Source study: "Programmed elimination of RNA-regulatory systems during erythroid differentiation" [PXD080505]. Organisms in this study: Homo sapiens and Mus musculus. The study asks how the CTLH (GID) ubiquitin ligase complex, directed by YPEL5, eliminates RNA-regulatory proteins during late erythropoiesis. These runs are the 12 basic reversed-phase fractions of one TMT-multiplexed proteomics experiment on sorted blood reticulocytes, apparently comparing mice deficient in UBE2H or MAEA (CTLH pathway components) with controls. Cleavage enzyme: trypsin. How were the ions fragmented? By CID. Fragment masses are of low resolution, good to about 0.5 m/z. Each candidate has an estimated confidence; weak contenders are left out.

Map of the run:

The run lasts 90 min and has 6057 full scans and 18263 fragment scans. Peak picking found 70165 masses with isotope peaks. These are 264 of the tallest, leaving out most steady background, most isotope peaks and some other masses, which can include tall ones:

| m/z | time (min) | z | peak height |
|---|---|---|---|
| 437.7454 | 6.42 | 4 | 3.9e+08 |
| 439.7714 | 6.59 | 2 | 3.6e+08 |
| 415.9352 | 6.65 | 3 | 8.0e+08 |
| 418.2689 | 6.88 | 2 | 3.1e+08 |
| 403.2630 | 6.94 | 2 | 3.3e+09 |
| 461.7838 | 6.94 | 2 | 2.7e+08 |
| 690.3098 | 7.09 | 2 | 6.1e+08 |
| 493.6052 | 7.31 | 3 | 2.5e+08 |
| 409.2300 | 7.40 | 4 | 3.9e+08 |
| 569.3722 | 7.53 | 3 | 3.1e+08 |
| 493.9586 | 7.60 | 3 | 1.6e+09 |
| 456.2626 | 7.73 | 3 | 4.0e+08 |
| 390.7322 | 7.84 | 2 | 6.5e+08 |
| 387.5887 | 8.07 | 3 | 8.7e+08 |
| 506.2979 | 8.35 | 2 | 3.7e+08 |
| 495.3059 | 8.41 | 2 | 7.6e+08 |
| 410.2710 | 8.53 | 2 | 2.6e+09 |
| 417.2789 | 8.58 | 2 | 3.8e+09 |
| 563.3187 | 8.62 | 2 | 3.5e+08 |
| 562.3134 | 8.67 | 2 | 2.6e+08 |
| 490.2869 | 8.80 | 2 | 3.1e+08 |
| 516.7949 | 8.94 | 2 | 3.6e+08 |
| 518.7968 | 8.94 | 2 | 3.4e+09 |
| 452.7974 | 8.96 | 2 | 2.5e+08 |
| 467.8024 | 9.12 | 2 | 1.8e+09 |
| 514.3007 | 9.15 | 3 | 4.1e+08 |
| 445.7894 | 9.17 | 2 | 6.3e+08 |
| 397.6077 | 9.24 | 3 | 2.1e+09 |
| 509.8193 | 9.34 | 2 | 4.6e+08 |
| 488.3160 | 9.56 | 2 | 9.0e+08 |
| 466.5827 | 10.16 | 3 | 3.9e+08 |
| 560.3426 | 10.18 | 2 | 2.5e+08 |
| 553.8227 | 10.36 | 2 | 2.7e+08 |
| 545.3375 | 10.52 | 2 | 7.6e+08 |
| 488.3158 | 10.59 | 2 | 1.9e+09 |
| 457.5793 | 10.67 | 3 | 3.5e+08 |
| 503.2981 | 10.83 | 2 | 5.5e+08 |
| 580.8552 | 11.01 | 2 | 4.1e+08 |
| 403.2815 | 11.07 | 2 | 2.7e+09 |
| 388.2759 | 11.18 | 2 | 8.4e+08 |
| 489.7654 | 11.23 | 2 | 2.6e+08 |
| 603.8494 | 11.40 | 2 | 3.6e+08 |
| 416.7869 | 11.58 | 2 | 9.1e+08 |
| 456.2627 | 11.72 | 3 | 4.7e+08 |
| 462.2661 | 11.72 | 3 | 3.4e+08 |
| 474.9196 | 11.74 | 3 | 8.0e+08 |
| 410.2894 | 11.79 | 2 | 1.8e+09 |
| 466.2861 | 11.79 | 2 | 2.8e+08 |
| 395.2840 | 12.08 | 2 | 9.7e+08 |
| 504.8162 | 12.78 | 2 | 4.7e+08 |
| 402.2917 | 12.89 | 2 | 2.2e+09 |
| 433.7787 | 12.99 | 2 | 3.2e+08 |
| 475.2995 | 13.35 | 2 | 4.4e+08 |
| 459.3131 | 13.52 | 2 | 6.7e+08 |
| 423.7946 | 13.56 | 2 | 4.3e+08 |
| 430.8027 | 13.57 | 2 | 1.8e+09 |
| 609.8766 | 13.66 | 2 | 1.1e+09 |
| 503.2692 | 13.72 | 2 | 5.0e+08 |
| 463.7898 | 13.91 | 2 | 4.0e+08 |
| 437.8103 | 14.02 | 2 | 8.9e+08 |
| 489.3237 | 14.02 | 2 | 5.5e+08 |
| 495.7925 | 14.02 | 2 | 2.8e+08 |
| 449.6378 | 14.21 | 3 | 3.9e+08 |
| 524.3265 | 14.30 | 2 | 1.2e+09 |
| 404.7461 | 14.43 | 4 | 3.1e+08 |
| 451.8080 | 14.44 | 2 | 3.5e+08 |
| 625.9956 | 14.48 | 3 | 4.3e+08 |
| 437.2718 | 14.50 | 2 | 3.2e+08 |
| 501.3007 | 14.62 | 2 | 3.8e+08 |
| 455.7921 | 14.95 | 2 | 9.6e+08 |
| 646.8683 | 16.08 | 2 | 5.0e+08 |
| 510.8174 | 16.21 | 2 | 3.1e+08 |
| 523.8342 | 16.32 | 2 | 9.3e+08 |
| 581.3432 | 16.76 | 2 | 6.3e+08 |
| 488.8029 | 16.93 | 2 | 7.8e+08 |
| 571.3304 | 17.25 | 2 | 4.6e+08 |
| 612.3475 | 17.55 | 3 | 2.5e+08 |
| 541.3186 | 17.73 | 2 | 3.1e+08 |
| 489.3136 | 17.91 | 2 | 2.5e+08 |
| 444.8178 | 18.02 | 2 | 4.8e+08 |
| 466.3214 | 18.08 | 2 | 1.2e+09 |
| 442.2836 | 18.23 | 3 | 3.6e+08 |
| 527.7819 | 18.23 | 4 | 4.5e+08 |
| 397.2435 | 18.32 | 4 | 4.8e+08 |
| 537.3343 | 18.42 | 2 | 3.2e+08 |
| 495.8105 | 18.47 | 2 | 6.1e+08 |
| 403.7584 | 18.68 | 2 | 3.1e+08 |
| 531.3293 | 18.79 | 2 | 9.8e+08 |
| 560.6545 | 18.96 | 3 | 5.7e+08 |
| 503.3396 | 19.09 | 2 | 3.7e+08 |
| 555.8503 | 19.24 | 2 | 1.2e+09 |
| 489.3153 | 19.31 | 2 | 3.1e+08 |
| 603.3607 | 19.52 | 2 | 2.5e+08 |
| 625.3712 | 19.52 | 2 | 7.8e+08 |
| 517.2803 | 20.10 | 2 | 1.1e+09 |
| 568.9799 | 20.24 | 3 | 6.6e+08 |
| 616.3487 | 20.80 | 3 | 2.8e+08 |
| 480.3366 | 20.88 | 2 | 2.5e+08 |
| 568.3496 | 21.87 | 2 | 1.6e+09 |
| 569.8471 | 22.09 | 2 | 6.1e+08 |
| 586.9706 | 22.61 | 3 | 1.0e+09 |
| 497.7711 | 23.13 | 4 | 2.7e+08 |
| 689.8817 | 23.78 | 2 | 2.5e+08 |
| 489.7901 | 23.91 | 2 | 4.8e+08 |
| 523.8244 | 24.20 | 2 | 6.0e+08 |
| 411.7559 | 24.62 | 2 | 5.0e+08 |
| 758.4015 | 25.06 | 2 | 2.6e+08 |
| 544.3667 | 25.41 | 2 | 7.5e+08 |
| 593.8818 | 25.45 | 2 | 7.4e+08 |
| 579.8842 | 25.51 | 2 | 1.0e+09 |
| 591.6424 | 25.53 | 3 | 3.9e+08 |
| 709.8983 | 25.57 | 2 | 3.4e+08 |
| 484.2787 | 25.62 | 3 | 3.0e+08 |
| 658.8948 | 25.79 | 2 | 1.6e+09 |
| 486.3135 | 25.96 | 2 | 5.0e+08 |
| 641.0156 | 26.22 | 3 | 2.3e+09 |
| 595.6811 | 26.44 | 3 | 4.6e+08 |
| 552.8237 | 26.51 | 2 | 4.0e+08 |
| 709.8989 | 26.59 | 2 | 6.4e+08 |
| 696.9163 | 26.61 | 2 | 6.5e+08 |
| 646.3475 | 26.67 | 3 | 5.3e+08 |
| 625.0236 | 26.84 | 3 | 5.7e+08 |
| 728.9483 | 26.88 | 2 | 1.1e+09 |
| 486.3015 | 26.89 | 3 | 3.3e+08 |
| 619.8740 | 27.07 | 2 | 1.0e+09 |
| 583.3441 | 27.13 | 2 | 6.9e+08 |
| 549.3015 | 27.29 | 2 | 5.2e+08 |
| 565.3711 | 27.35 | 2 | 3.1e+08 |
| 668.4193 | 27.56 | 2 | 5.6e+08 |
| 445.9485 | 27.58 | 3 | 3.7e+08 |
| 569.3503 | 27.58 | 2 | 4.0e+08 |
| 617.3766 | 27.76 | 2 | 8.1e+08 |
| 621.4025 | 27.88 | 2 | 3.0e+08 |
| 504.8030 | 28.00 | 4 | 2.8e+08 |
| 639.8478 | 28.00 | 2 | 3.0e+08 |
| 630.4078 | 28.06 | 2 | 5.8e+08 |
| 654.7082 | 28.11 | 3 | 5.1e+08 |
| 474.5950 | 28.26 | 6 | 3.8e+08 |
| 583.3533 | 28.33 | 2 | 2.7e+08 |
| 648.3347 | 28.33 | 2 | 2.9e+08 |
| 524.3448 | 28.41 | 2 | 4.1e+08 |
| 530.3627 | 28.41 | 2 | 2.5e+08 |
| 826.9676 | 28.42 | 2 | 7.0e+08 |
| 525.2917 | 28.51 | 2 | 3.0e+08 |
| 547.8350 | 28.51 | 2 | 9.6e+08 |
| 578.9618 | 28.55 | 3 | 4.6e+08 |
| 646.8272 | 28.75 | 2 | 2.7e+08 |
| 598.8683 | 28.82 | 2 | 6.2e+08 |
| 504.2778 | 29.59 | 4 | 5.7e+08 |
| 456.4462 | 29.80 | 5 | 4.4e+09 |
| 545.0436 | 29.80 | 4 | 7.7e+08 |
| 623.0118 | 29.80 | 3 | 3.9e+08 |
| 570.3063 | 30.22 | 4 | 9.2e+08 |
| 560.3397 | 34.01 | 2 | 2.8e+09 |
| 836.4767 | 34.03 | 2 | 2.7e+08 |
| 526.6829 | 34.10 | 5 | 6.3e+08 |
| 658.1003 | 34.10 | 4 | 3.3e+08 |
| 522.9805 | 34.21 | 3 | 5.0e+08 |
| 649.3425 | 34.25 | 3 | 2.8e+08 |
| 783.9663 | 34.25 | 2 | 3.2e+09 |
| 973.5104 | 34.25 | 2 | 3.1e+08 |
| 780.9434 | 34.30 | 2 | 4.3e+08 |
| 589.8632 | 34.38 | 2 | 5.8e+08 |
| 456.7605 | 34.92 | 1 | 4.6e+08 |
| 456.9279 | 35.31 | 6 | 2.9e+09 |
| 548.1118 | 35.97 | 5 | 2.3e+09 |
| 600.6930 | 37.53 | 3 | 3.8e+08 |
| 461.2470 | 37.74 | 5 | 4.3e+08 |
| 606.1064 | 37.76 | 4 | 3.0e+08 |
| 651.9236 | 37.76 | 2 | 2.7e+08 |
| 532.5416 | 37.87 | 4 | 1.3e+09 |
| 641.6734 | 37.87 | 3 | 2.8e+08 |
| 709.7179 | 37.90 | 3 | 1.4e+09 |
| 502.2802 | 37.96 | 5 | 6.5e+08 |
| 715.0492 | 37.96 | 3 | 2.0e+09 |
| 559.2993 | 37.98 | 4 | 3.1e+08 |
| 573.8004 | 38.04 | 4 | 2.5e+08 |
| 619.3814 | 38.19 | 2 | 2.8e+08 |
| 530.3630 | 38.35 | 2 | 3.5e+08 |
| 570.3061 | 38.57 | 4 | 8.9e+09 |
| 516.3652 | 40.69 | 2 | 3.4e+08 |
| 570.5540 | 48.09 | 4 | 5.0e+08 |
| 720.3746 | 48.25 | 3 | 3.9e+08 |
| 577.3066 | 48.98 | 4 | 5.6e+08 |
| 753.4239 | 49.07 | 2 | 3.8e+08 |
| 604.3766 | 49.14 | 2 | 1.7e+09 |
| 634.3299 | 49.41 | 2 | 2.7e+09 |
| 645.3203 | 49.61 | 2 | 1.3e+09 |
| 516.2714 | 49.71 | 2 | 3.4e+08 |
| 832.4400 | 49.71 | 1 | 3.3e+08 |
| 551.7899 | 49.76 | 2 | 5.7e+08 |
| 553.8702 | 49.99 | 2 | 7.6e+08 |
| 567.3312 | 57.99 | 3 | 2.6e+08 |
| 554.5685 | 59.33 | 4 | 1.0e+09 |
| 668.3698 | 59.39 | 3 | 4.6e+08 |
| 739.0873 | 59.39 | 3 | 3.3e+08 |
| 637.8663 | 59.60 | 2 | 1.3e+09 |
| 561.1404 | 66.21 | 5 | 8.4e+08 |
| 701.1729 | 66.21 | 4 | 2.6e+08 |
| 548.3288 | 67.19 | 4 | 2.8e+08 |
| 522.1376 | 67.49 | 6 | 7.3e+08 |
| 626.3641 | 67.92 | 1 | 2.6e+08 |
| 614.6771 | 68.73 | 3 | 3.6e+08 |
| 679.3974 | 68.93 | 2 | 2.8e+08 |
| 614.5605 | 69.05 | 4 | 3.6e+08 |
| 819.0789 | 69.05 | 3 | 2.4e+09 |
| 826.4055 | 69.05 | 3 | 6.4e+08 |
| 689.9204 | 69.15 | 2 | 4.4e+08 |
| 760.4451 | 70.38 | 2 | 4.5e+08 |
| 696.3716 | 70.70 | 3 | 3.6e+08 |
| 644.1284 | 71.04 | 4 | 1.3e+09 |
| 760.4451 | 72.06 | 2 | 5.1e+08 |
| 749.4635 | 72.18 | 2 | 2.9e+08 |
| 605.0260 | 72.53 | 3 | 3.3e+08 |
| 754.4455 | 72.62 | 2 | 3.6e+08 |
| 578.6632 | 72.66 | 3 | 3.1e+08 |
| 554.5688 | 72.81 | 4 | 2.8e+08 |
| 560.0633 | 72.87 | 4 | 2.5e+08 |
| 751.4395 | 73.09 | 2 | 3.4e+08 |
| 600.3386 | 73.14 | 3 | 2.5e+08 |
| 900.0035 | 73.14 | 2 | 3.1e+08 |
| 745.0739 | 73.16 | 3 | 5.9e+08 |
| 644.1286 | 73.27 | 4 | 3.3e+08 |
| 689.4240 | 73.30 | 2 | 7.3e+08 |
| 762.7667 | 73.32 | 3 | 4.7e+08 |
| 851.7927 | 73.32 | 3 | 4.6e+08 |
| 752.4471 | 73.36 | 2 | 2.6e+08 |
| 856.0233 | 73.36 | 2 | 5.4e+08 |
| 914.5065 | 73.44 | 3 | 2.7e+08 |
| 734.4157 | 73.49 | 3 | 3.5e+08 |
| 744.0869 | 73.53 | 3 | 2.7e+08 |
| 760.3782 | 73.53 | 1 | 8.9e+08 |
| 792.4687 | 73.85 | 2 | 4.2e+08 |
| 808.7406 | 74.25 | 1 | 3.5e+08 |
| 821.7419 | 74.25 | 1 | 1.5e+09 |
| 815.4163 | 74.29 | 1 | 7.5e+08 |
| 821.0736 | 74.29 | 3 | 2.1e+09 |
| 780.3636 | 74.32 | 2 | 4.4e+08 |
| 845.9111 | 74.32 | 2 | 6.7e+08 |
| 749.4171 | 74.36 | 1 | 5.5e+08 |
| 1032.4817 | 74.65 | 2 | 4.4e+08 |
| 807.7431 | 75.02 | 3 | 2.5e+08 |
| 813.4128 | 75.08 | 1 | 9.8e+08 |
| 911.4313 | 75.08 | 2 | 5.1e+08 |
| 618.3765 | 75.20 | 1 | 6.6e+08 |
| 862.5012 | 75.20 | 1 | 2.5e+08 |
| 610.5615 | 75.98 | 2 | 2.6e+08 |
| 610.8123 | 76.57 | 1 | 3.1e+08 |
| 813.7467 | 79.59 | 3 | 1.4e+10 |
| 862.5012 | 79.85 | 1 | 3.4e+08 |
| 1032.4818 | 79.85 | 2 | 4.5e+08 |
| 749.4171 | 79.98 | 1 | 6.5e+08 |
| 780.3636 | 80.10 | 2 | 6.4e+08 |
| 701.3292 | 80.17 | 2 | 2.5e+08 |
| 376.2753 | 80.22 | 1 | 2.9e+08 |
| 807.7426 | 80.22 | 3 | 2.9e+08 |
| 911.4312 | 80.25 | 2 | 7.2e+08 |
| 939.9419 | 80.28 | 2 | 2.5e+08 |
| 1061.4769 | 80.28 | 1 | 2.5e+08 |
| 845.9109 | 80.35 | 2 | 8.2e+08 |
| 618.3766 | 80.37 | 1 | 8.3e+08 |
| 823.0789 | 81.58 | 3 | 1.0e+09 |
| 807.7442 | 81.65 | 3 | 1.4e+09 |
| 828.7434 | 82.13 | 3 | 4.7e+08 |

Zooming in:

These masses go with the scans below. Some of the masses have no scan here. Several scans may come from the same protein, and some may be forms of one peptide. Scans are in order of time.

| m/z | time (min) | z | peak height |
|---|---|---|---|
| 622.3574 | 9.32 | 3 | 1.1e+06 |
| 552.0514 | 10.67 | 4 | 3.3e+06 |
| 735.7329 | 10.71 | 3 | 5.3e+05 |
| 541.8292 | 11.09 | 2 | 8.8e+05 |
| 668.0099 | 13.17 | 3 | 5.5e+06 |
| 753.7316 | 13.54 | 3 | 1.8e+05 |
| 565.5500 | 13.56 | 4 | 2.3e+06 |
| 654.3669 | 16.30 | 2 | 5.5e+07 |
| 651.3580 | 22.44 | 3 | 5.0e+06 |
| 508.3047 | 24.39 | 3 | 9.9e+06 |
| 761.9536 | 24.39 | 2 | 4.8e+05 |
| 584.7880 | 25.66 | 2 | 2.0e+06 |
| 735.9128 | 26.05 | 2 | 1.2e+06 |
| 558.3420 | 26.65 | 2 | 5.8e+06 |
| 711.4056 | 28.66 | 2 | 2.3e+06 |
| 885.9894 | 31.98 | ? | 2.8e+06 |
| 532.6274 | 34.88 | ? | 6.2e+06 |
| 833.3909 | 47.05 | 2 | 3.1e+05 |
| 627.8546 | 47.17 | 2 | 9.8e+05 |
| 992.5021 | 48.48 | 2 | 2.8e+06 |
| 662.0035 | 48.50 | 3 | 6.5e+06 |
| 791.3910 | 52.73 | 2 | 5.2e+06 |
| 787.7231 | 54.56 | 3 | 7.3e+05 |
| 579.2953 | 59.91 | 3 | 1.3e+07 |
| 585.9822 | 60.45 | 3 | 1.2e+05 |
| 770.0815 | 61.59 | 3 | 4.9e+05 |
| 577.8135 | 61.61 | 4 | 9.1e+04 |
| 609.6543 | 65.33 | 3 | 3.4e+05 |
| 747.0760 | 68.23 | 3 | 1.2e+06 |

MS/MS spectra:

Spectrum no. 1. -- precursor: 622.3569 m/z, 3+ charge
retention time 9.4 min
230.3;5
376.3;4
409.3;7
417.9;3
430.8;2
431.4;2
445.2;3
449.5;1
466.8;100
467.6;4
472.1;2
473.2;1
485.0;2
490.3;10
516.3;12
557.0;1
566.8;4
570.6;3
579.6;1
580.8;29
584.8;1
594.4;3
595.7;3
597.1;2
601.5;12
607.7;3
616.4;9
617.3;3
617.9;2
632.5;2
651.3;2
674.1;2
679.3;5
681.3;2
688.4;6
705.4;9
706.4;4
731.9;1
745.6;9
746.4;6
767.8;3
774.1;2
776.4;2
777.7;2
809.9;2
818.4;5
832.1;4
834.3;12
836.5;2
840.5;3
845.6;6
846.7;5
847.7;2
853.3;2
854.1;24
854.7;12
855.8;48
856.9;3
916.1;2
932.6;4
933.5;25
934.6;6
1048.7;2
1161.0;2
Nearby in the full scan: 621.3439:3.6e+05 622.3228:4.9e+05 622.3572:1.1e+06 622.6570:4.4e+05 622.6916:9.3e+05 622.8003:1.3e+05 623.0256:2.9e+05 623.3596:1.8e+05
Fragment annotation:
m/z 376.3: y1
m/z 490.3: y2
m/z 705.4: y4
m/z 834.3: y5
m/z 417.9: y5++
m/z 933.5: y6
m/z 932.6: b4
m/z 466.8: b4++
m/z 516.3: b5++
m/z 745.6: b9++
m/z 616.4: prec-H2O+++
m/z 706.4: y4 iso1
m/z 934.6: y6 iso1
Rank 1: (tmt)-TK(tmt)EDVESQNK(tmt)
ID confidence: confident, 99%
Not ruled out: none close

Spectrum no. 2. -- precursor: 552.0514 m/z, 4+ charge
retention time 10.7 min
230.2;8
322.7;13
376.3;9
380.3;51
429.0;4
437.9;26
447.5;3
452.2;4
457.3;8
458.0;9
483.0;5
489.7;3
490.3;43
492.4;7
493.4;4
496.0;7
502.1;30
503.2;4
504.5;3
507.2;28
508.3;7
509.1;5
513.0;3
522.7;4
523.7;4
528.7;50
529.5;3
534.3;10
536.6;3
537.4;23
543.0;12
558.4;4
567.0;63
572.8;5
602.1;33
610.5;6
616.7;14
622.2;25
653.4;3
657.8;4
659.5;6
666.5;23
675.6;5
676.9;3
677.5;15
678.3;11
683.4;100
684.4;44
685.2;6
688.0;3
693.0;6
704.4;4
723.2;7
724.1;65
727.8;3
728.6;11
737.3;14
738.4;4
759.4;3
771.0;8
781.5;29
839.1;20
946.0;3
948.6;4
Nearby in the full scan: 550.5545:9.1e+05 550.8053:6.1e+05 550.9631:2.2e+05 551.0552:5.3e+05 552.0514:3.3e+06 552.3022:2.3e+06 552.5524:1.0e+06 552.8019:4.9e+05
Fragment annotation:
m/z 376.3: y1
m/z 507.2: y2
m/z 322.7: y3++
m/z 759.4: y4
m/z 380.3: y4++
m/z 437.9: y5++
m/z 502.1: y6++
m/z 567.0: y7++
m/z 537.4: b3++
m/z 602.1: b4++
m/z 666.5: b5++
m/z 724.1: b6++
m/z 781.5: b7++
m/z 490.3: y2-NH3
m/z 622.2: y8-H2O++
m/z 508.3: y2 iso1
Rank 1: (tmt)-K(tmt)K(tmt)EEEDDDMK(tmt), carrying a sodium ion in place of a proton (+21.982 Da) at an undetermined site
ID confidence: fairly confident, 90%
Not ruled out: none close

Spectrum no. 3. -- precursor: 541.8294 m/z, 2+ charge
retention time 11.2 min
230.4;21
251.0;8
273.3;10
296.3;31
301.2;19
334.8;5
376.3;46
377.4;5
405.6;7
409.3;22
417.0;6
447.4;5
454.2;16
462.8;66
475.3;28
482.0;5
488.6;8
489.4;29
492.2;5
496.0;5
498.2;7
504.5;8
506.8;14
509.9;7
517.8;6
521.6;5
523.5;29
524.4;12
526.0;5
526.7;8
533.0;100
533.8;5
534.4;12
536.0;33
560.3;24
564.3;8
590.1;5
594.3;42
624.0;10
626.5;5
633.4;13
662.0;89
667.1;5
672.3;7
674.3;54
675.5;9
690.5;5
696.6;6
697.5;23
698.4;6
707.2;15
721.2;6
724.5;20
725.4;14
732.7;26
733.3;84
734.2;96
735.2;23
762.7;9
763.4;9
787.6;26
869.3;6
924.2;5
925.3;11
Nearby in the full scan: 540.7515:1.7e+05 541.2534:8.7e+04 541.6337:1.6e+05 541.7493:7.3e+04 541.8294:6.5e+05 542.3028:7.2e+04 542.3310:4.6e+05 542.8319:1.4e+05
Fragment annotation:
m/z 376.3: y1
m/z 489.4: y2
m/z 560.3: y3
m/z 674.3: y4
m/z 787.6: y5
m/z 462.8: y6++
m/z 296.3: b3
m/z 409.3: b4
m/z 523.5: b5
m/z 594.3: b6
m/z 690.5: b7-NH3
m/z 533.0: prec-H2O++
m/z 377.4: y1 iso1
m/z 524.4: b5 iso1
m/z 675.5: y4 iso1
Rank 1: SAHLNALK(tmt)
ID confidence: confident, 99%
Not ruled out: none close

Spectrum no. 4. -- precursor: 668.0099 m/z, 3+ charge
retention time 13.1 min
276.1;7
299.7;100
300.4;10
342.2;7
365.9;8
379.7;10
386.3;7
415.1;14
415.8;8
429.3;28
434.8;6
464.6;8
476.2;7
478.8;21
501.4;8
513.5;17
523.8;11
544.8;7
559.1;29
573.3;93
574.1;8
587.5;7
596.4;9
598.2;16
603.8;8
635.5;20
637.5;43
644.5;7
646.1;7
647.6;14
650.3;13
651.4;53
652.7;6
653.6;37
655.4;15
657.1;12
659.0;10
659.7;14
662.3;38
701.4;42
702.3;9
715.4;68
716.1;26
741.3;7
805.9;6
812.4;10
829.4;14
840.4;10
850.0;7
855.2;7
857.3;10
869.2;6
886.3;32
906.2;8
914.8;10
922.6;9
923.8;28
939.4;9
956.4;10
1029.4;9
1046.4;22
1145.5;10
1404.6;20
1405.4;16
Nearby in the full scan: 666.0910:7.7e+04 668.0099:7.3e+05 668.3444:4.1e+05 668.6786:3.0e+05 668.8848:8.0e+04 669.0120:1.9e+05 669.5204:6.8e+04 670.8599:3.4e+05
Fragment annotation:
m/z 276.1: y2
m/z 476.2: y4
m/z 573.3: y5
m/z 701.4: y6
m/z 829.4: y7
m/z 415.1: y7++
m/z 886.3: y8
m/z 1046.4: y9
m/z 523.8: y9++
m/z 1145.5: y10
m/z 1404.6: y12
m/z 386.3: b1
m/z 598.2: b3
m/z 299.7: b3++
m/z 379.7: b4++
m/z 429.3: b5++
m/z 956.4: b6
m/z 478.8: b6++
m/z 559.1: b7++
m/z 587.5: b8++
m/z 651.4: b9++
m/z 715.4: b10++
m/z 914.8: b14++
m/z 812.4: y7-NH3
m/z 434.8: y8-H2O++
m/z 741.3: b4-NH3
m/z 840.4: b5-NH3
m/z 939.4: b6-NH3
m/z 662.3: prec-H2O+++
m/z 702.3: y6 iso1
Rank 1: (tmt)-RPDC(cam)VVC(cam)GQQPTVTR
ID confidence: confident, 99%
Not ruled out: none close

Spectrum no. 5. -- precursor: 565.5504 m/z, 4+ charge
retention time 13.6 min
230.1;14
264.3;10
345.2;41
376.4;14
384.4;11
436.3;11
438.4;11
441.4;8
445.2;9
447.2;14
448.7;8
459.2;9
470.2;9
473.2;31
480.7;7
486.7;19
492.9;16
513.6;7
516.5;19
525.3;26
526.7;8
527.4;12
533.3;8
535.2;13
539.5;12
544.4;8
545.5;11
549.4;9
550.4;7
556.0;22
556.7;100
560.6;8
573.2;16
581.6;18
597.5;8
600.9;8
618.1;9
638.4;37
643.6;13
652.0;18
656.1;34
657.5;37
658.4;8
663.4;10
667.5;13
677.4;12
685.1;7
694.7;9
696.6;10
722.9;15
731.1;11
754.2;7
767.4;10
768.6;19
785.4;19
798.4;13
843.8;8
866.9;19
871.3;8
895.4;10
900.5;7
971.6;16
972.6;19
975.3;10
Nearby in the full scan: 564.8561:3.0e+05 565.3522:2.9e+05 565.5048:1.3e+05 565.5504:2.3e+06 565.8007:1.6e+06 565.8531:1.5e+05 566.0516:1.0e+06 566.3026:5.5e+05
Fragment annotation:
m/z 470.2: y4
m/z 527.4: y5
m/z 264.3: y5++
m/z 656.1: y6
m/z 871.3: y8
m/z 436.3: y8++
m/z 492.9: y9++
m/z 549.4: y10++
m/z 459.2: b2
m/z 573.2: b3
m/z 798.4: b5
m/z 638.4: b9++
m/z 866.9: b13++
m/z 441.4: b2-H2O
m/z 895.4: b14++ or b6-NH3
Rank 1: (tmt)-TQNPQNHLLLSQEGHSAR
ID confidence: confident, 99%
Not ruled out: none close

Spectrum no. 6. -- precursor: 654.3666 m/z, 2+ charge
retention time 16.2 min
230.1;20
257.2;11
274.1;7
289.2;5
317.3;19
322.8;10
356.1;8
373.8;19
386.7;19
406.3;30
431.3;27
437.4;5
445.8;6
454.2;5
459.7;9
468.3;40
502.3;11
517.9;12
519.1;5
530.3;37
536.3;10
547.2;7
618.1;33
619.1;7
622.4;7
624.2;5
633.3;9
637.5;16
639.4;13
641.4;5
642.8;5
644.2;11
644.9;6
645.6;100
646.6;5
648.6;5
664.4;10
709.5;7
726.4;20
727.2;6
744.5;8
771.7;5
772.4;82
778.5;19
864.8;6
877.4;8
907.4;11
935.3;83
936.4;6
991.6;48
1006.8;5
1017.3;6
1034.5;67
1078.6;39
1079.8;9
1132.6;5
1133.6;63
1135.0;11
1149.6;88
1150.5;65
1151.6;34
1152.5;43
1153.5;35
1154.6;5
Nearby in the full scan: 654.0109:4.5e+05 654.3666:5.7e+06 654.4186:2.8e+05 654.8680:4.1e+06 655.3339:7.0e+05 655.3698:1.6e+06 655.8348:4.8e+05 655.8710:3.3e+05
Fragment annotation:
m/z 274.1: y2
m/z 536.3: y4
m/z 664.4: y5
m/z 778.5: y6
m/z 877.4: y7
m/z 991.6: y9
m/z 317.3: b1
m/z 431.3: b3
m/z 530.3: b4
m/z 644.2: b5
m/z 772.4: b6
m/z 935.3: b7
m/z 1034.5: b8
m/z 1133.6: b9
m/z 257.2: y2-NH3
m/z 289.2: a1
m/z 502.3: a4
m/z 744.5: a6
m/z 907.4: a7
m/z 645.6: prec-H2O++
m/z 936.4: b7 iso1
Rank 1: (tmt)-SGGVNQYVVR
ID confidence: confident, 99%
Not ruled out: none close

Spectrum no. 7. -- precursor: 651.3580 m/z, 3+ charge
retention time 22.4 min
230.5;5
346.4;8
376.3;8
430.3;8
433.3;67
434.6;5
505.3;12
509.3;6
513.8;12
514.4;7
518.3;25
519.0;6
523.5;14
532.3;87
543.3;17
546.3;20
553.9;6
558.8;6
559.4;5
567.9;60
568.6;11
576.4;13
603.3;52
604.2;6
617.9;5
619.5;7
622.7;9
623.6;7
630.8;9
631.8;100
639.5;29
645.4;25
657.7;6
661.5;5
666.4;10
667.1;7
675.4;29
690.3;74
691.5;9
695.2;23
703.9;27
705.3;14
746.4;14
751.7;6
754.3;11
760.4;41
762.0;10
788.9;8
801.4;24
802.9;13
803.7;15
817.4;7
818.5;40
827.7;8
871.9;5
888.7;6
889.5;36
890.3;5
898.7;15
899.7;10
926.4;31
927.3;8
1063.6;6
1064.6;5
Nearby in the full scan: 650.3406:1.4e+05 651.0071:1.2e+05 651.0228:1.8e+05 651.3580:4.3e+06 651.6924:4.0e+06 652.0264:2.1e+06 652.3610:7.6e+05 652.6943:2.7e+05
Fragment annotation:
m/z 376.3: y1
m/z 433.3: y2
m/z 546.3: y3
m/z 603.3: y4
m/z 690.3: y5
m/z 818.5: y6
m/z 889.5: y7
m/z 513.8: y8++
m/z 705.3: y12++
m/z 762.0: y13++
m/z 430.3: b2
m/z 543.3: b3
m/z 754.3: b5
m/z 926.4: b7
m/z 1063.6: b8
m/z 532.3: b8++
m/z 567.9: b9++
m/z 631.8: b10++
m/z 675.4: b11++
m/z 703.9: b12++
m/z 760.4: b13++
m/z 788.9: b14++
m/z 801.4: y6-NH3
m/z 817.4: y14-H2O++
m/z 558.8: b9-H2O++
m/z 666.4: b11-H2O++
m/z 645.4: prec-H2O+++
m/z 604.2: y4 iso1
m/z 890.3: y7 iso1
m/z 927.3: b7 iso1
Rank 1: (tmt)-AELPNGDHAQSGLGK(tmt)
ID confidence: confident, 99%
Not ruled out: none close

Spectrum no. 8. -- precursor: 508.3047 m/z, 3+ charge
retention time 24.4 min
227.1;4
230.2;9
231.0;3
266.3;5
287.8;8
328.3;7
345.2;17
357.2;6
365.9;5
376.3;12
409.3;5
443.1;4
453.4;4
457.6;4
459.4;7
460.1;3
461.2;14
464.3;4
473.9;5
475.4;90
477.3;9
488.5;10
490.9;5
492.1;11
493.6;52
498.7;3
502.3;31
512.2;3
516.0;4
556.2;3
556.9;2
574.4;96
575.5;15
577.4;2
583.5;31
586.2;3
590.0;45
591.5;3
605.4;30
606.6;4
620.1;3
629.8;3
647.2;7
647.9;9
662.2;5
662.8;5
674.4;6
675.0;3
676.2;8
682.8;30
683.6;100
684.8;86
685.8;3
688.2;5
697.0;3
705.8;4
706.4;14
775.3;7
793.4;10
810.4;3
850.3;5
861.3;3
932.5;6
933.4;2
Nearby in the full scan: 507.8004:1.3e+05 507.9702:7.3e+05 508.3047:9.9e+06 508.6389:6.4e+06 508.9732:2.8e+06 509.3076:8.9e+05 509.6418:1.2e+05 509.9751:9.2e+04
Fragment annotation:
m/z 376.3: y1
m/z 477.3: y2
m/z 574.4: y3
m/z 365.9: y4++
m/z 409.3: y5++
m/z 590.0: y8++
m/z 345.2: b1
m/z 605.4: b3
m/z 706.4: b4
m/z 793.4: b5
m/z 475.4: b6++
m/z 464.3: a2
m/z 577.4: a3
m/z 502.3: prec-H2O+++
m/z 575.5: y3 iso1
Rank 1: (tmt)-DFITSRPTK(tmt)
ID confidence: confident, 99%
Not ruled out: none close

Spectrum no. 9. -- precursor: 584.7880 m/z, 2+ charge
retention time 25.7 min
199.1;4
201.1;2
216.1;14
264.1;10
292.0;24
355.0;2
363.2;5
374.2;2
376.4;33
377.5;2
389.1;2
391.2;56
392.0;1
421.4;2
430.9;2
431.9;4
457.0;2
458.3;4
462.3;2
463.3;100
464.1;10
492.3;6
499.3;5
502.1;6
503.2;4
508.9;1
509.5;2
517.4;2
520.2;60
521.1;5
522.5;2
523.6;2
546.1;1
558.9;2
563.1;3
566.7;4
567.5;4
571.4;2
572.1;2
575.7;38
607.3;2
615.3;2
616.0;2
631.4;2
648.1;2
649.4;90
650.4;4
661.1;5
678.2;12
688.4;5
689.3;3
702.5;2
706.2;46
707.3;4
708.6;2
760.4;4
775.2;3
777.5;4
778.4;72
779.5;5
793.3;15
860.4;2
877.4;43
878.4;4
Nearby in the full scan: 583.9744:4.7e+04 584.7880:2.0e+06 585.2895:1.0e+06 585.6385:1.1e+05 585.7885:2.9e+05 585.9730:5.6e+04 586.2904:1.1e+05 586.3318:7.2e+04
Fragment annotation:
m/z 376.4: y1
m/z 463.3: y2
m/z 649.4: y3
m/z 778.4: y4
m/z 877.4: y5
m/z 292.0: b2
m/z 391.2: b3
m/z 520.2: b4
m/z 706.2: b5
m/z 793.3: b6
m/z 631.4: y3-H2O
m/z 760.4: y4-H2O
m/z 860.4: y5-NH3
m/z 502.1: b4-H2O
m/z 775.2: b6-H2O
m/z 264.1: a2
m/z 363.2: a3
m/z 678.2: a5
m/z 575.7: prec-H2O++
m/z 377.5: y1 iso1
m/z 392.0: b3 iso1
m/z 464.1: y2 iso1
m/z 521.1: b4 iso1
m/z 650.4: y3 iso1
m/z 707.3: b5 iso1
m/z 779.5: y4 iso1
m/z 878.4: y5 iso1
Rank 1: C(cam)MVEWSK(tmt)
ID confidence: confident, 99%
Not ruled out: none close

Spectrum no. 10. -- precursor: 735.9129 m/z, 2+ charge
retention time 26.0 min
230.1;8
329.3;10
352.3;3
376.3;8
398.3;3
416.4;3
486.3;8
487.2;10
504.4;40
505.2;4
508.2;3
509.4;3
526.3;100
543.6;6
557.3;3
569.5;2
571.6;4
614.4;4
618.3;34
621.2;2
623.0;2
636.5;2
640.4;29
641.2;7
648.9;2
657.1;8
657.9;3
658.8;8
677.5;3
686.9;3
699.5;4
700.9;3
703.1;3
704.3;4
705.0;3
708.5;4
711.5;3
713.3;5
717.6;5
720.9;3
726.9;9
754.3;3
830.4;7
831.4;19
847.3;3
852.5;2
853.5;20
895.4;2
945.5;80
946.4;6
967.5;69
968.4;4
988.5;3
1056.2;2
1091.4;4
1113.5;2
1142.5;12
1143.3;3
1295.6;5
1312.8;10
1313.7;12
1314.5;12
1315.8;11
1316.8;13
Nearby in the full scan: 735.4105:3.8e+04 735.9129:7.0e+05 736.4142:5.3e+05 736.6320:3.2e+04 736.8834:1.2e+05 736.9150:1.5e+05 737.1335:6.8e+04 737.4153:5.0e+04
Fragment annotation:
m/z 376.3: y1
m/z 504.4: y2
m/z 853.5: y5
m/z 1142.5: y8
m/z 329.3: b1
m/z 416.4: b2
m/z 618.3: b4
m/z 717.6: b5
m/z 830.4: b6
m/z 967.5: b7
m/z 487.2: y2-NH3
m/z 398.3: b2-H2O
m/z 699.5: b5-H2O
m/z 726.9: prec-H2O++
m/z 1143.3: y8 iso1
Rank 1: (tmt)-VSSDVIDQK(tmt) and a sodium ion in place of a proton (+21.982 Da), position not fixed by the fragments
ID confidence: fairly confident, 90%
Not ruled out: none close

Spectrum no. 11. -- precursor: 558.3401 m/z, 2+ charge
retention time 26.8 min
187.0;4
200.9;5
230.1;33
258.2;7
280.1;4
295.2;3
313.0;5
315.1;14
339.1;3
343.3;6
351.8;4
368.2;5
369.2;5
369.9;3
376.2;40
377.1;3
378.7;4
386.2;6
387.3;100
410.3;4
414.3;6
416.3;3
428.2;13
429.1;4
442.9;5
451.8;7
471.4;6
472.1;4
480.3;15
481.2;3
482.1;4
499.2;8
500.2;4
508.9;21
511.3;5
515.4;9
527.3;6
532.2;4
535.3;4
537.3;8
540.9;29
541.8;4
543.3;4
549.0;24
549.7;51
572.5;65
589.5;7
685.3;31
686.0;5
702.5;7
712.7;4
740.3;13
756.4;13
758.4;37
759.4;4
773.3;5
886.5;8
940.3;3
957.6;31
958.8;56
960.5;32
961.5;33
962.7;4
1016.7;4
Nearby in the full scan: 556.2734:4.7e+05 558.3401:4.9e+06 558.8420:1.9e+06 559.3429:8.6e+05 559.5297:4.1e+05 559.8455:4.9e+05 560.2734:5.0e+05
Fragment annotation: no assignments
Rank 1: unidentified

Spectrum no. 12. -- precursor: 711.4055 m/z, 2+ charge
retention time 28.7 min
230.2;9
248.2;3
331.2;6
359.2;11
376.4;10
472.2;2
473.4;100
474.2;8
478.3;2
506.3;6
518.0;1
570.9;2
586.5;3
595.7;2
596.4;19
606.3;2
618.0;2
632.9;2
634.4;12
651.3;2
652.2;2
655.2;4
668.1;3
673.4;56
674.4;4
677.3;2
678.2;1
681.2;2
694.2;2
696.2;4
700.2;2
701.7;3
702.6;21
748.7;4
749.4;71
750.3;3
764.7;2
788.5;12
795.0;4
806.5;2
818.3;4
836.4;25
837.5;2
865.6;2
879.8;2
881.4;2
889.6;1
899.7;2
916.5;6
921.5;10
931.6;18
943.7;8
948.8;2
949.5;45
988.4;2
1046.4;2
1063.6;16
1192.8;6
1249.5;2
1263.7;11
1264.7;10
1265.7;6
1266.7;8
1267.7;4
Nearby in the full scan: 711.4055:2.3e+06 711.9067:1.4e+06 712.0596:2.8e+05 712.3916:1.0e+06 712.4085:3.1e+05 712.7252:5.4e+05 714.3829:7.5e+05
Fragment annotation:
m/z 376.4: y1
m/z 473.4: y2
m/z 586.5: y3
m/z 673.4: y4
m/z 788.5: y5
m/z 916.5: y6
m/z 1063.6: y7
m/z 359.2: b1
m/z 506.3: b2
m/z 634.4: b3
m/z 749.4: b4
m/z 836.4: b5
m/z 949.5: b6
m/z 818.3: b5-H2O
m/z 931.6: b6-H2O
m/z 331.2: a1
m/z 478.3: a2
m/z 921.5: a6
m/z 702.6: prec-H2O++
m/z 474.2: y2 iso1
m/z 674.4: y4 iso1
m/z 750.3: b4 iso1
m/z 837.5: b5 iso1
Rank 1: (tmt)-EFQDSIPK(tmt)
ID confidence: confident, 99%
Not ruled out: none close

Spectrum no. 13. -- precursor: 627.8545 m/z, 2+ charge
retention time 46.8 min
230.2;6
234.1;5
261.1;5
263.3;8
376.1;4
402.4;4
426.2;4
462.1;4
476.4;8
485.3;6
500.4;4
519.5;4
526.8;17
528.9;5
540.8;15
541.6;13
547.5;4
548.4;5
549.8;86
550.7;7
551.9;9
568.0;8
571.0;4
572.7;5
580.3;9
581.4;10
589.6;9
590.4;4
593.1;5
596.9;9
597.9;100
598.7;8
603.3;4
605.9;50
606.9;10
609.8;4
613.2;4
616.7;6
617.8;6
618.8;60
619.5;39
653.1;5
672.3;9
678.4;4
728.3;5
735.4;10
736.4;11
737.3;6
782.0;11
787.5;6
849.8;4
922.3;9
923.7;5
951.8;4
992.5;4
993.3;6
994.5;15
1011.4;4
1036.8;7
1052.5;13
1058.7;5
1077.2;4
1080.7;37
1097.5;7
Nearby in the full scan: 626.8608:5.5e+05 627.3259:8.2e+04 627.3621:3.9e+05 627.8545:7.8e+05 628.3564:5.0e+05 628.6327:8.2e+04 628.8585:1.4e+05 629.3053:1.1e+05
Fragment annotation: no assignments
Rank 1: unidentified

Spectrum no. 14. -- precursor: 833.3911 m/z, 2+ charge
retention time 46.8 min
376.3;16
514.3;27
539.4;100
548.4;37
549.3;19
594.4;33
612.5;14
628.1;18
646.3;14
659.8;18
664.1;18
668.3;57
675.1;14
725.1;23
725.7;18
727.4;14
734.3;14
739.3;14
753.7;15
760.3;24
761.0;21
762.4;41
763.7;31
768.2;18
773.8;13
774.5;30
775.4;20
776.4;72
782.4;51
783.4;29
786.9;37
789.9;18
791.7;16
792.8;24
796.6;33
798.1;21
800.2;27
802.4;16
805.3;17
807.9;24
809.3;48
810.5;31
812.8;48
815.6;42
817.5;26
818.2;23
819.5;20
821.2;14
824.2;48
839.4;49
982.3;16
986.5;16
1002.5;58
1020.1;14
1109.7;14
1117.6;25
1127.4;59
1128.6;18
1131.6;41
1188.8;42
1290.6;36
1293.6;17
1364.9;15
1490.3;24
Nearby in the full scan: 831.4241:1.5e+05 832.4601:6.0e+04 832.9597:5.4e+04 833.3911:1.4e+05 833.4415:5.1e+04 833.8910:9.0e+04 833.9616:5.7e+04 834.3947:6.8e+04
Fragment annotation:
m/z 376.3: y1
m/z 539.4: y2
m/z 782.4: y4
m/z 839.4: y5
m/z 1002.5: y6
m/z 1131.6: y7
m/z 1188.8: y8
m/z 668.3: y9++
m/z 664.1: b7
m/z 1127.4: b11
m/z 1290.6: b12
m/z 646.3: b7-H2O
m/z 809.3: b8-H2O
m/z 824.2: prec-H2O++
m/z 783.4: y4 iso1
m/z 810.5: b8-H2O iso1
Rank 1: DGSAFGEYGGWYK(tmt)
ID confidence: confident, 99%
Not ruled out: none close

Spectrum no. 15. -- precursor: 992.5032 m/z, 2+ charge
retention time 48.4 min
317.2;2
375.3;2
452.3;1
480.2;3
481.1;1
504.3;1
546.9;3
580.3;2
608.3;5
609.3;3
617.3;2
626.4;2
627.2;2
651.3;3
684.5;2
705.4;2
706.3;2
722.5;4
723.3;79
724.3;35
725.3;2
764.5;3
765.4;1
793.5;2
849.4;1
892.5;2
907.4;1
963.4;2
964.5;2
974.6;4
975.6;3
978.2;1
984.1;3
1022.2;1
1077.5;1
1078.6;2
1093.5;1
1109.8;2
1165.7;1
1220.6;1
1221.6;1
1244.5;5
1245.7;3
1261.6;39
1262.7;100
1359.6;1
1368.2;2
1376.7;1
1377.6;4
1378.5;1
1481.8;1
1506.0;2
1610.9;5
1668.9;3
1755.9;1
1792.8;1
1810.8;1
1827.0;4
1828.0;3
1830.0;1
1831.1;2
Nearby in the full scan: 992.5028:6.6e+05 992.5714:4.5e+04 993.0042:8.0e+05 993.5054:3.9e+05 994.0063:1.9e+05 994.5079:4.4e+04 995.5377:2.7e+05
Fragment annotation:
m/z 375.3: y3
m/z 504.3: y4
m/z 764.5: y6
m/z 963.4: y8
m/z 1261.6: y11
m/z 317.2: b1
m/z 480.2: b2
m/z 608.3: b3
m/z 723.3: b4
m/z 1244.5: y11-NH3
m/z 705.4: b4-H2O
m/z 706.3: b4-NH3
m/z 1668.9: a13
m/z 481.1: b2 iso1
m/z 609.3: b3 iso1
m/z 724.3: b4 iso1
m/z 765.4: y6 iso1
m/z 964.5: y8 iso1
m/z 1245.7: y11-NH3 iso1
Rank 1: (tmt)-SYQDPSNAQFLESIR
ID confidence: confident, 99%
Not ruled out: none close

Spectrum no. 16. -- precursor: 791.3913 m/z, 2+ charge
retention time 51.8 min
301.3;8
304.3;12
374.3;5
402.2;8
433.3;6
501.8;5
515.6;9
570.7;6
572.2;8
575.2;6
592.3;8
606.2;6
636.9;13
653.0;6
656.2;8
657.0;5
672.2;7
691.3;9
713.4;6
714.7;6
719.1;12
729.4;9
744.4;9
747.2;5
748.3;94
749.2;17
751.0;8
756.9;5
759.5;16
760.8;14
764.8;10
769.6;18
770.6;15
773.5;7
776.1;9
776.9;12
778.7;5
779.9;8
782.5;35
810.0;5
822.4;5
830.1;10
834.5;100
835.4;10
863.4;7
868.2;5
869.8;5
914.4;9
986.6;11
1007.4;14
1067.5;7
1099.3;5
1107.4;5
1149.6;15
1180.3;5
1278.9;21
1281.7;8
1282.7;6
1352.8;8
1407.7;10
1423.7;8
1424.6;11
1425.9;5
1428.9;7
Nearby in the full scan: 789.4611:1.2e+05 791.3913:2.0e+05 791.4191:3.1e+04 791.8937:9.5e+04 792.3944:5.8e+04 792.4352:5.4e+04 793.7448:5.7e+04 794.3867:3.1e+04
Fragment annotation:
m/z 304.3: y2
m/z 433.3: y3
m/z 748.3: y5
m/z 863.4: y6
m/z 1067.5: y8
m/z 1281.7: y10
m/z 301.3: b1
m/z 402.2: b2
m/z 515.6: b3
m/z 572.2: b4
m/z 834.5: b6
m/z 1149.6: b8
m/z 1278.9: b9
m/z 1407.7: b10
m/z 374.3: a2
m/z 782.5: prec-H2O++
m/z 749.2: y5 iso1
m/z 835.4: b6 iso1
m/z 1282.7: y10 iso1
Rank 1: (tmt)-ATLGFDWEEER
ID confidence: confident, 99%
Not ruled out: none close

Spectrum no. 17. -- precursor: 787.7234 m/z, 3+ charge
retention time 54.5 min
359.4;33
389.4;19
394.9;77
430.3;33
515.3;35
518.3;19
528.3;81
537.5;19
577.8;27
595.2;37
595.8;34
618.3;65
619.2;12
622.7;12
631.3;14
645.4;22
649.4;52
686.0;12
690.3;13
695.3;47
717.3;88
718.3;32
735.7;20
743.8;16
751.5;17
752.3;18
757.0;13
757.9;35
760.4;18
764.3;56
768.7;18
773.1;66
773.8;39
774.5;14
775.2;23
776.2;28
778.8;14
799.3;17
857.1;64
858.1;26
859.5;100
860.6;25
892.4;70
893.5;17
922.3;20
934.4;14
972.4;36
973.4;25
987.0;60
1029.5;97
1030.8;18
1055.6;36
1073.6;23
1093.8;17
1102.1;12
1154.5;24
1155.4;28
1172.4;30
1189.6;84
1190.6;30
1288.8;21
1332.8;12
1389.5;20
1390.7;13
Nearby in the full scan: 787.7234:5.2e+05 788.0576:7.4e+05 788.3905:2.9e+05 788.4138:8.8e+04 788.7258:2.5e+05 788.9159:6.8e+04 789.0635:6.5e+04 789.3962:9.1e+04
Fragment annotation:
m/z 389.4: y3
m/z 518.3: y4
m/z 649.4: y5
m/z 764.3: y6
m/z 892.4: y7
m/z 1029.5: y8
m/z 515.3: y8++
m/z 1189.6: y9
m/z 595.2: y9++
m/z 1389.5: y11
m/z 695.3: y11++
m/z 752.3: y12++
m/z 618.3: b3
m/z 717.3: b4
m/z 859.5: b6
m/z 1073.6: b8
m/z 1332.8: b10
m/z 735.7: b11++
m/z 799.3: b12++
m/z 857.1: b13++
m/z 987.0: b15++
m/z 631.3: y5-H2O
m/z 1055.6: b8-H2O
m/z 760.4: a5
m/z 359.4: b1 or b4++
m/z 430.3: y10+++ or b6++
m/z 619.2: b3 iso1
m/z 718.3: b4 iso1
m/z 860.6: b6 iso1
m/z 893.5: y7 iso1
m/z 1190.6: y9 iso1
m/z 1390.7: y11 iso1
Rank 1: (tmt)-EMQVAALTVC(cam)HQDMETLR
ID confidence: confident, 99%
Not ruled out: none close

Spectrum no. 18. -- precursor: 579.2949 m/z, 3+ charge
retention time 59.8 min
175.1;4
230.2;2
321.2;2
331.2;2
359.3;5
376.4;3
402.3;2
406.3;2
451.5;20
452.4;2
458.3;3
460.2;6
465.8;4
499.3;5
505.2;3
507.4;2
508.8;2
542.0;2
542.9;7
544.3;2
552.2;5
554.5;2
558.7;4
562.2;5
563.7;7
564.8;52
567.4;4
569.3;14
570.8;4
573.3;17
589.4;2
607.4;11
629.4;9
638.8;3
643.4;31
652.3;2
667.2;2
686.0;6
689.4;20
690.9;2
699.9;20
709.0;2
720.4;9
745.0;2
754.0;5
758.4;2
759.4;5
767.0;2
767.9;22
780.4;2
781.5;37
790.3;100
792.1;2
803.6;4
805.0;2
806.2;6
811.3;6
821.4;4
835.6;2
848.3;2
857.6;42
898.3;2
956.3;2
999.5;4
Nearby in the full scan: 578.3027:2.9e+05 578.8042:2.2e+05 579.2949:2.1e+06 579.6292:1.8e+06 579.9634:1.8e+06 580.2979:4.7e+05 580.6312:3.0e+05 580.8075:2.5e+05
Fragment annotation: no assignments
Rank 1: not identified

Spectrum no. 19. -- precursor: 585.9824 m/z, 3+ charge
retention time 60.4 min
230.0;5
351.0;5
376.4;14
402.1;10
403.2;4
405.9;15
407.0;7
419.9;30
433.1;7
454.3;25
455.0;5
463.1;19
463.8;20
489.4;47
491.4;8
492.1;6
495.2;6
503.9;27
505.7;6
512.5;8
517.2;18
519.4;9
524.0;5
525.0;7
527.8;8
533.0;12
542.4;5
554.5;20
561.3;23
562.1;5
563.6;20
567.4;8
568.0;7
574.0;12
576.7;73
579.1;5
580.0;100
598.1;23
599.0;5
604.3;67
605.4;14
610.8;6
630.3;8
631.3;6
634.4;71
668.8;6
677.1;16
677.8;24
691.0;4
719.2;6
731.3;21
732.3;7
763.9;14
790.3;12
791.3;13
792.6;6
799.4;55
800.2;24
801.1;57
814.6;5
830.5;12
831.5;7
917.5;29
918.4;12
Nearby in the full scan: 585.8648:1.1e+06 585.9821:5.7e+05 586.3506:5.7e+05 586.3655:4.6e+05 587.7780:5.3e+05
Fragment annotation:
m/z 376.4: y1
m/z 489.4: y2
m/z 604.3: y3
m/z 561.3: b3
m/z 576.7: b9++
m/z 634.4: b10++
m/z 691.0: b11++
m/z 580.0: prec-H2O+++
m/z 605.4: y3 iso1
Rank 1: (tmt)-AMEAAQLADDLK(tmt) plus a sodium ion in place of a proton (+21.982 Da), site not determined
ID confidence: fairly confident, 90%
Not ruled out: none close

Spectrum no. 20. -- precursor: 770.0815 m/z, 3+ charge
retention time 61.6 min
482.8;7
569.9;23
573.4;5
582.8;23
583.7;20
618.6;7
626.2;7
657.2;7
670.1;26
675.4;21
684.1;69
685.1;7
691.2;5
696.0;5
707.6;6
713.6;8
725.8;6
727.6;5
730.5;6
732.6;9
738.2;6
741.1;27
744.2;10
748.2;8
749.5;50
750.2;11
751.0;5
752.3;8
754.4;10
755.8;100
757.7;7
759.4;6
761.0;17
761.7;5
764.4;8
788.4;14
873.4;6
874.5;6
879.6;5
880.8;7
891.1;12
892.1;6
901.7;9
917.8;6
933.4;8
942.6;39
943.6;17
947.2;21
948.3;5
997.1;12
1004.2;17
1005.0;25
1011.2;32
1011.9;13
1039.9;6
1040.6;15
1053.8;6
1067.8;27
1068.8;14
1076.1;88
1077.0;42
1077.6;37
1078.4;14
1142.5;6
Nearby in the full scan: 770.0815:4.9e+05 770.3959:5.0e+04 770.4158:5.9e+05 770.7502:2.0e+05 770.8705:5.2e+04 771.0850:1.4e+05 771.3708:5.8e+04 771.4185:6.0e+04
Fragment annotation:
m/z 744.2: y6
m/z 942.6: y8
m/z 582.8: y10++
m/z 761.0: y13++
m/z 1005.0: y18++
m/z 675.4: b5
m/z 788.4: b6
m/z 901.7: b7
m/z 684.1: b11++
m/z 732.6: b12++
m/z 947.2: b16++
m/z 1011.2: b17++
m/z 1067.8: b18++
m/z 943.6: y8 iso1
Rank 1: (tmt)-ASSSILINEAEPTTNIQIR, carrying a sodium ion in place of a proton (+21.982 Da) at an undetermined site
ID confidence: fairly confident, 90%
Not ruled out: none close

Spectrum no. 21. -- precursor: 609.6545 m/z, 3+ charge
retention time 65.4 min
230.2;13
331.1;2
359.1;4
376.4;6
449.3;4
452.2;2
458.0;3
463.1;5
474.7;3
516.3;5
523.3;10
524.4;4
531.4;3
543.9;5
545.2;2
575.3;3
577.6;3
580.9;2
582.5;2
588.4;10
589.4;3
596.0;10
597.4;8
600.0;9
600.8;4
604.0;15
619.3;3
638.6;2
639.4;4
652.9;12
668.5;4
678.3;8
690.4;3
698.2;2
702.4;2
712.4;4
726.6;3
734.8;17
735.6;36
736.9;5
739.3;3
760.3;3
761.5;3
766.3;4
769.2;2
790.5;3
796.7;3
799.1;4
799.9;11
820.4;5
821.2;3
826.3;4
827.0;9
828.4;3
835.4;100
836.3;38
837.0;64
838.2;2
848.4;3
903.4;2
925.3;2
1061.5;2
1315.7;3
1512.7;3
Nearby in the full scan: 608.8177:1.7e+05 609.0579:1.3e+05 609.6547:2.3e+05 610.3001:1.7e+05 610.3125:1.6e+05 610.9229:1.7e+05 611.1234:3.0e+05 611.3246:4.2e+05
Fragment annotation:
m/z 376.4: y1
m/z 523.3: y2
m/z 1061.5: y6
m/z 531.4: y6++
m/z 678.3: y8++
m/z 734.8: y9++
m/z 359.1: b1
m/z 619.3: b3
m/z 766.3: b4
m/z 903.4: b5
m/z 452.2: b5++
m/z 652.9: b8++
m/z 596.0: y7-H2O++
m/z 604.0: prec-H2O+++
m/z 524.4: y2 iso1
Rank 1: (tmt)-EIFFHYSEFK(tmt) with a sodium ion in place of a proton (+21.982 Da) (unlocalised)
ID confidence: fairly confident, 90%
Not ruled out: none close

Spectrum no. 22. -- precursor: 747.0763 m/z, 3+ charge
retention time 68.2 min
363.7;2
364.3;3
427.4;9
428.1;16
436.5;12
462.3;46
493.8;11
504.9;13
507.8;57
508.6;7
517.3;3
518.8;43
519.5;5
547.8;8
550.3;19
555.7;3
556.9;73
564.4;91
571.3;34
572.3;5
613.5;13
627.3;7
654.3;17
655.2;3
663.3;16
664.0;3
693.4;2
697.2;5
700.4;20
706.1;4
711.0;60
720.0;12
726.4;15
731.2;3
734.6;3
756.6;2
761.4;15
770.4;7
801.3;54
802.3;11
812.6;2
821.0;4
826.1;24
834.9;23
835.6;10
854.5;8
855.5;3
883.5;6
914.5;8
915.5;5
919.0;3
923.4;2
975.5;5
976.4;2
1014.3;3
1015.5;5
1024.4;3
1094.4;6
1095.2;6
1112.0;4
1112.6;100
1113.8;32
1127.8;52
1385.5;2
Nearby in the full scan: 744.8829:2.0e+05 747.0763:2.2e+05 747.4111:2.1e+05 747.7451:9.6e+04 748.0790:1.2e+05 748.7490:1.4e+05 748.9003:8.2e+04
Fragment annotation:
m/z 571.3: y5
m/z 700.4: y6
m/z 801.3: y7
m/z 914.5: y8
m/z 1015.5: y9
m/z 1112.6: y10
m/z 556.9: y10++
m/z 613.5: y11++
m/z 1385.5: y12
m/z 693.4: y12++
m/z 627.3: b3
m/z 726.4: b4
m/z 854.5: b5
m/z 428.1: b5++
m/z 507.8: b6++
m/z 1127.8: b7
m/z 564.4: b7++
m/z 663.3: b9++
m/z 720.0: b10++
m/z 770.4: b11++
m/z 834.9: b12++
m/z 883.5: b13++
m/z 919.0: b14++
m/z 975.5: b15++
m/z 547.8: y10-H2O++
m/z 462.3: b2-H2O
m/z 654.3: b9-H2O++
m/z 711.0: b10-H2O++
m/z 761.4: b11-H2O++
m/z 826.1: b12-H2O++
m/z 572.3: y5 iso1
m/z 802.3: y7 iso1
m/z 855.5: b5 iso1
m/z 915.5: y8 iso1
m/z 1113.8: y10 iso1
Rank 1: (tmt)-HIFVQC(cam)LPTITEPAIDR
ID confidence: confident, 99%
Not ruled out: none close

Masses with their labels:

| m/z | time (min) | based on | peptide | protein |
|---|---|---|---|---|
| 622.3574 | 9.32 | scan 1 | (tmt)-TK(tmt)EDVESQNK(tmt) | Herc2 |
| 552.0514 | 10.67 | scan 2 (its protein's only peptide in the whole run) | (tmt)-K(tmt)K(tmt)EEEDDDMK(tmt) plus a sodium ion in place of a proton (+21.982 Da), site not determined | Chmp4b (rests on one peptide) |
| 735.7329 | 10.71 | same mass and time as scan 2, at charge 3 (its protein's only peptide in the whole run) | (tmt)-K(tmt)K(tmt)EEEDDDMK(tmt) + a sodium ion in place of a proton (+21.982 Da) (site open) | Chmp4b (rests on one peptide) |
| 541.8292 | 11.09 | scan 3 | SAHLNALK(tmt) | Ncapd2 |
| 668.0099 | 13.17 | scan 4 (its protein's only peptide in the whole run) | (tmt)-RPDC(cam)VVC(cam)GQQPTVTR | Mocs3 (rests on one peptide) |
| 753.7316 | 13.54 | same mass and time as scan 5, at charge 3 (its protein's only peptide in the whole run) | (tmt)-TQNPQNHLLLSQEGHSAR | Akap10 (rests on one peptide) |
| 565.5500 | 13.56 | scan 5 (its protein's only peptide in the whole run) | (tmt)-TQNPQNHLLLSQEGHSAR | Akap10 (rests on one peptide) |
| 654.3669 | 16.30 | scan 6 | (tmt)-SGGVNQYVVR | Ncapd2 |
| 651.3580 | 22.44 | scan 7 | (tmt)-AELPNGDHAQSGLGK(tmt) | Arfgef2 |
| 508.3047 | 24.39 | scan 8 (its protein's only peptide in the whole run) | (tmt)-DFITSRPTK(tmt) | Oas3 (rests on one peptide) |
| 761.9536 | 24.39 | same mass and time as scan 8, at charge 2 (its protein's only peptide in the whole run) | (tmt)-DFITSRPTK(tmt) | Oas3 (rests on one peptide) |
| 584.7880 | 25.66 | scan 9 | C(cam)MVEWSK(tmt) | Arfgef2 (or a close relative) |
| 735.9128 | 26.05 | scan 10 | (tmt)-VSSDVIDQK(tmt) plus a sodium ion in place of a proton (+21.982 Da), site not determined | Eif3l |
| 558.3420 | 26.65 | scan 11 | not assigned | - |
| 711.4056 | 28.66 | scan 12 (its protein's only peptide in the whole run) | (tmt)-EFQDSIPK(tmt) | Tubgcp3 (rests on one peptide) |
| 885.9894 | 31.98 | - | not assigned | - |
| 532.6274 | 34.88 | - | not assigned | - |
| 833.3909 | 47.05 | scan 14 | DGSAFGEYGGWYK(tmt) | Klc1 |
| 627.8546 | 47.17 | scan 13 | not assigned | - |
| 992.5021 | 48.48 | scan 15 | (tmt)-SYQDPSNAQFLESIR | Nsfl1c |
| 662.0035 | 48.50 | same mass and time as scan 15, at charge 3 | (tmt)-SYQDPSNAQFLESIR | Nsfl1c |
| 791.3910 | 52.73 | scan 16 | (tmt)-ATLGFDWEEER | Ncapd2 |
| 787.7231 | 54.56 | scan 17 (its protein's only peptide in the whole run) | (tmt)-EMQVAALTVC(cam)HQDMETLR | Thada (rests on one peptide) |
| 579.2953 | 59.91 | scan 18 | not assigned | - |
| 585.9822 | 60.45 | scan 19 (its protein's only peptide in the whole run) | (tmt)-AMEAAQLADDLK(tmt) and a sodium ion in place of a proton (+21.982 Da), position not fixed by the fragments | Rnf20 (rests on one peptide) |
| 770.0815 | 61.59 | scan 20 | (tmt)-ASSSILINEAEPTTNIQIR, carrying a sodium ion in place of a proton (+21.982 Da) at an undetermined site | Nsfl1c |
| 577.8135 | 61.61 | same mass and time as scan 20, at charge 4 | (tmt)-ASSSILINEAEPTTNIQIR with a sodium ion in place of a proton (+21.982 Da) (unlocalised) | Nsfl1c |
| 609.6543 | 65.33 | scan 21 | (tmt)-EIFFHYSEFK(tmt) + a sodium ion in place of a proton (+21.982 Da) (site open) | Csde1 |
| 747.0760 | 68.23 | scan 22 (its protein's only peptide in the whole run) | (tmt)-HIFVQC(cam)LPTITEPAIDR | Gm12250 (rests on one peptide) |

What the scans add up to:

- Scans 3, 6 and 16: 3 peptides of Condensin complex subunit 1 (Ncapd2, Q8K2Z4). These scans cover residues 20-29, 111-118 and 156-166 of its 1392 residues.
- Scans 7 and 9: 2 peptides of Brefeldin A-inhibited guanine nucleotide-exchange protein 2 (Arfgef2, A2A5R2). These scans cover residues 248-262 and 580-586 of its 1792 residues. 1 of the peptides could also come from a close relative.
- Scans 15 and 20: 2 peptides of NSFL1 cofactor p47 (Nsfl1c, Q9CZ44). These scans cover residues 200-214 and 283-301 of its 370 residues.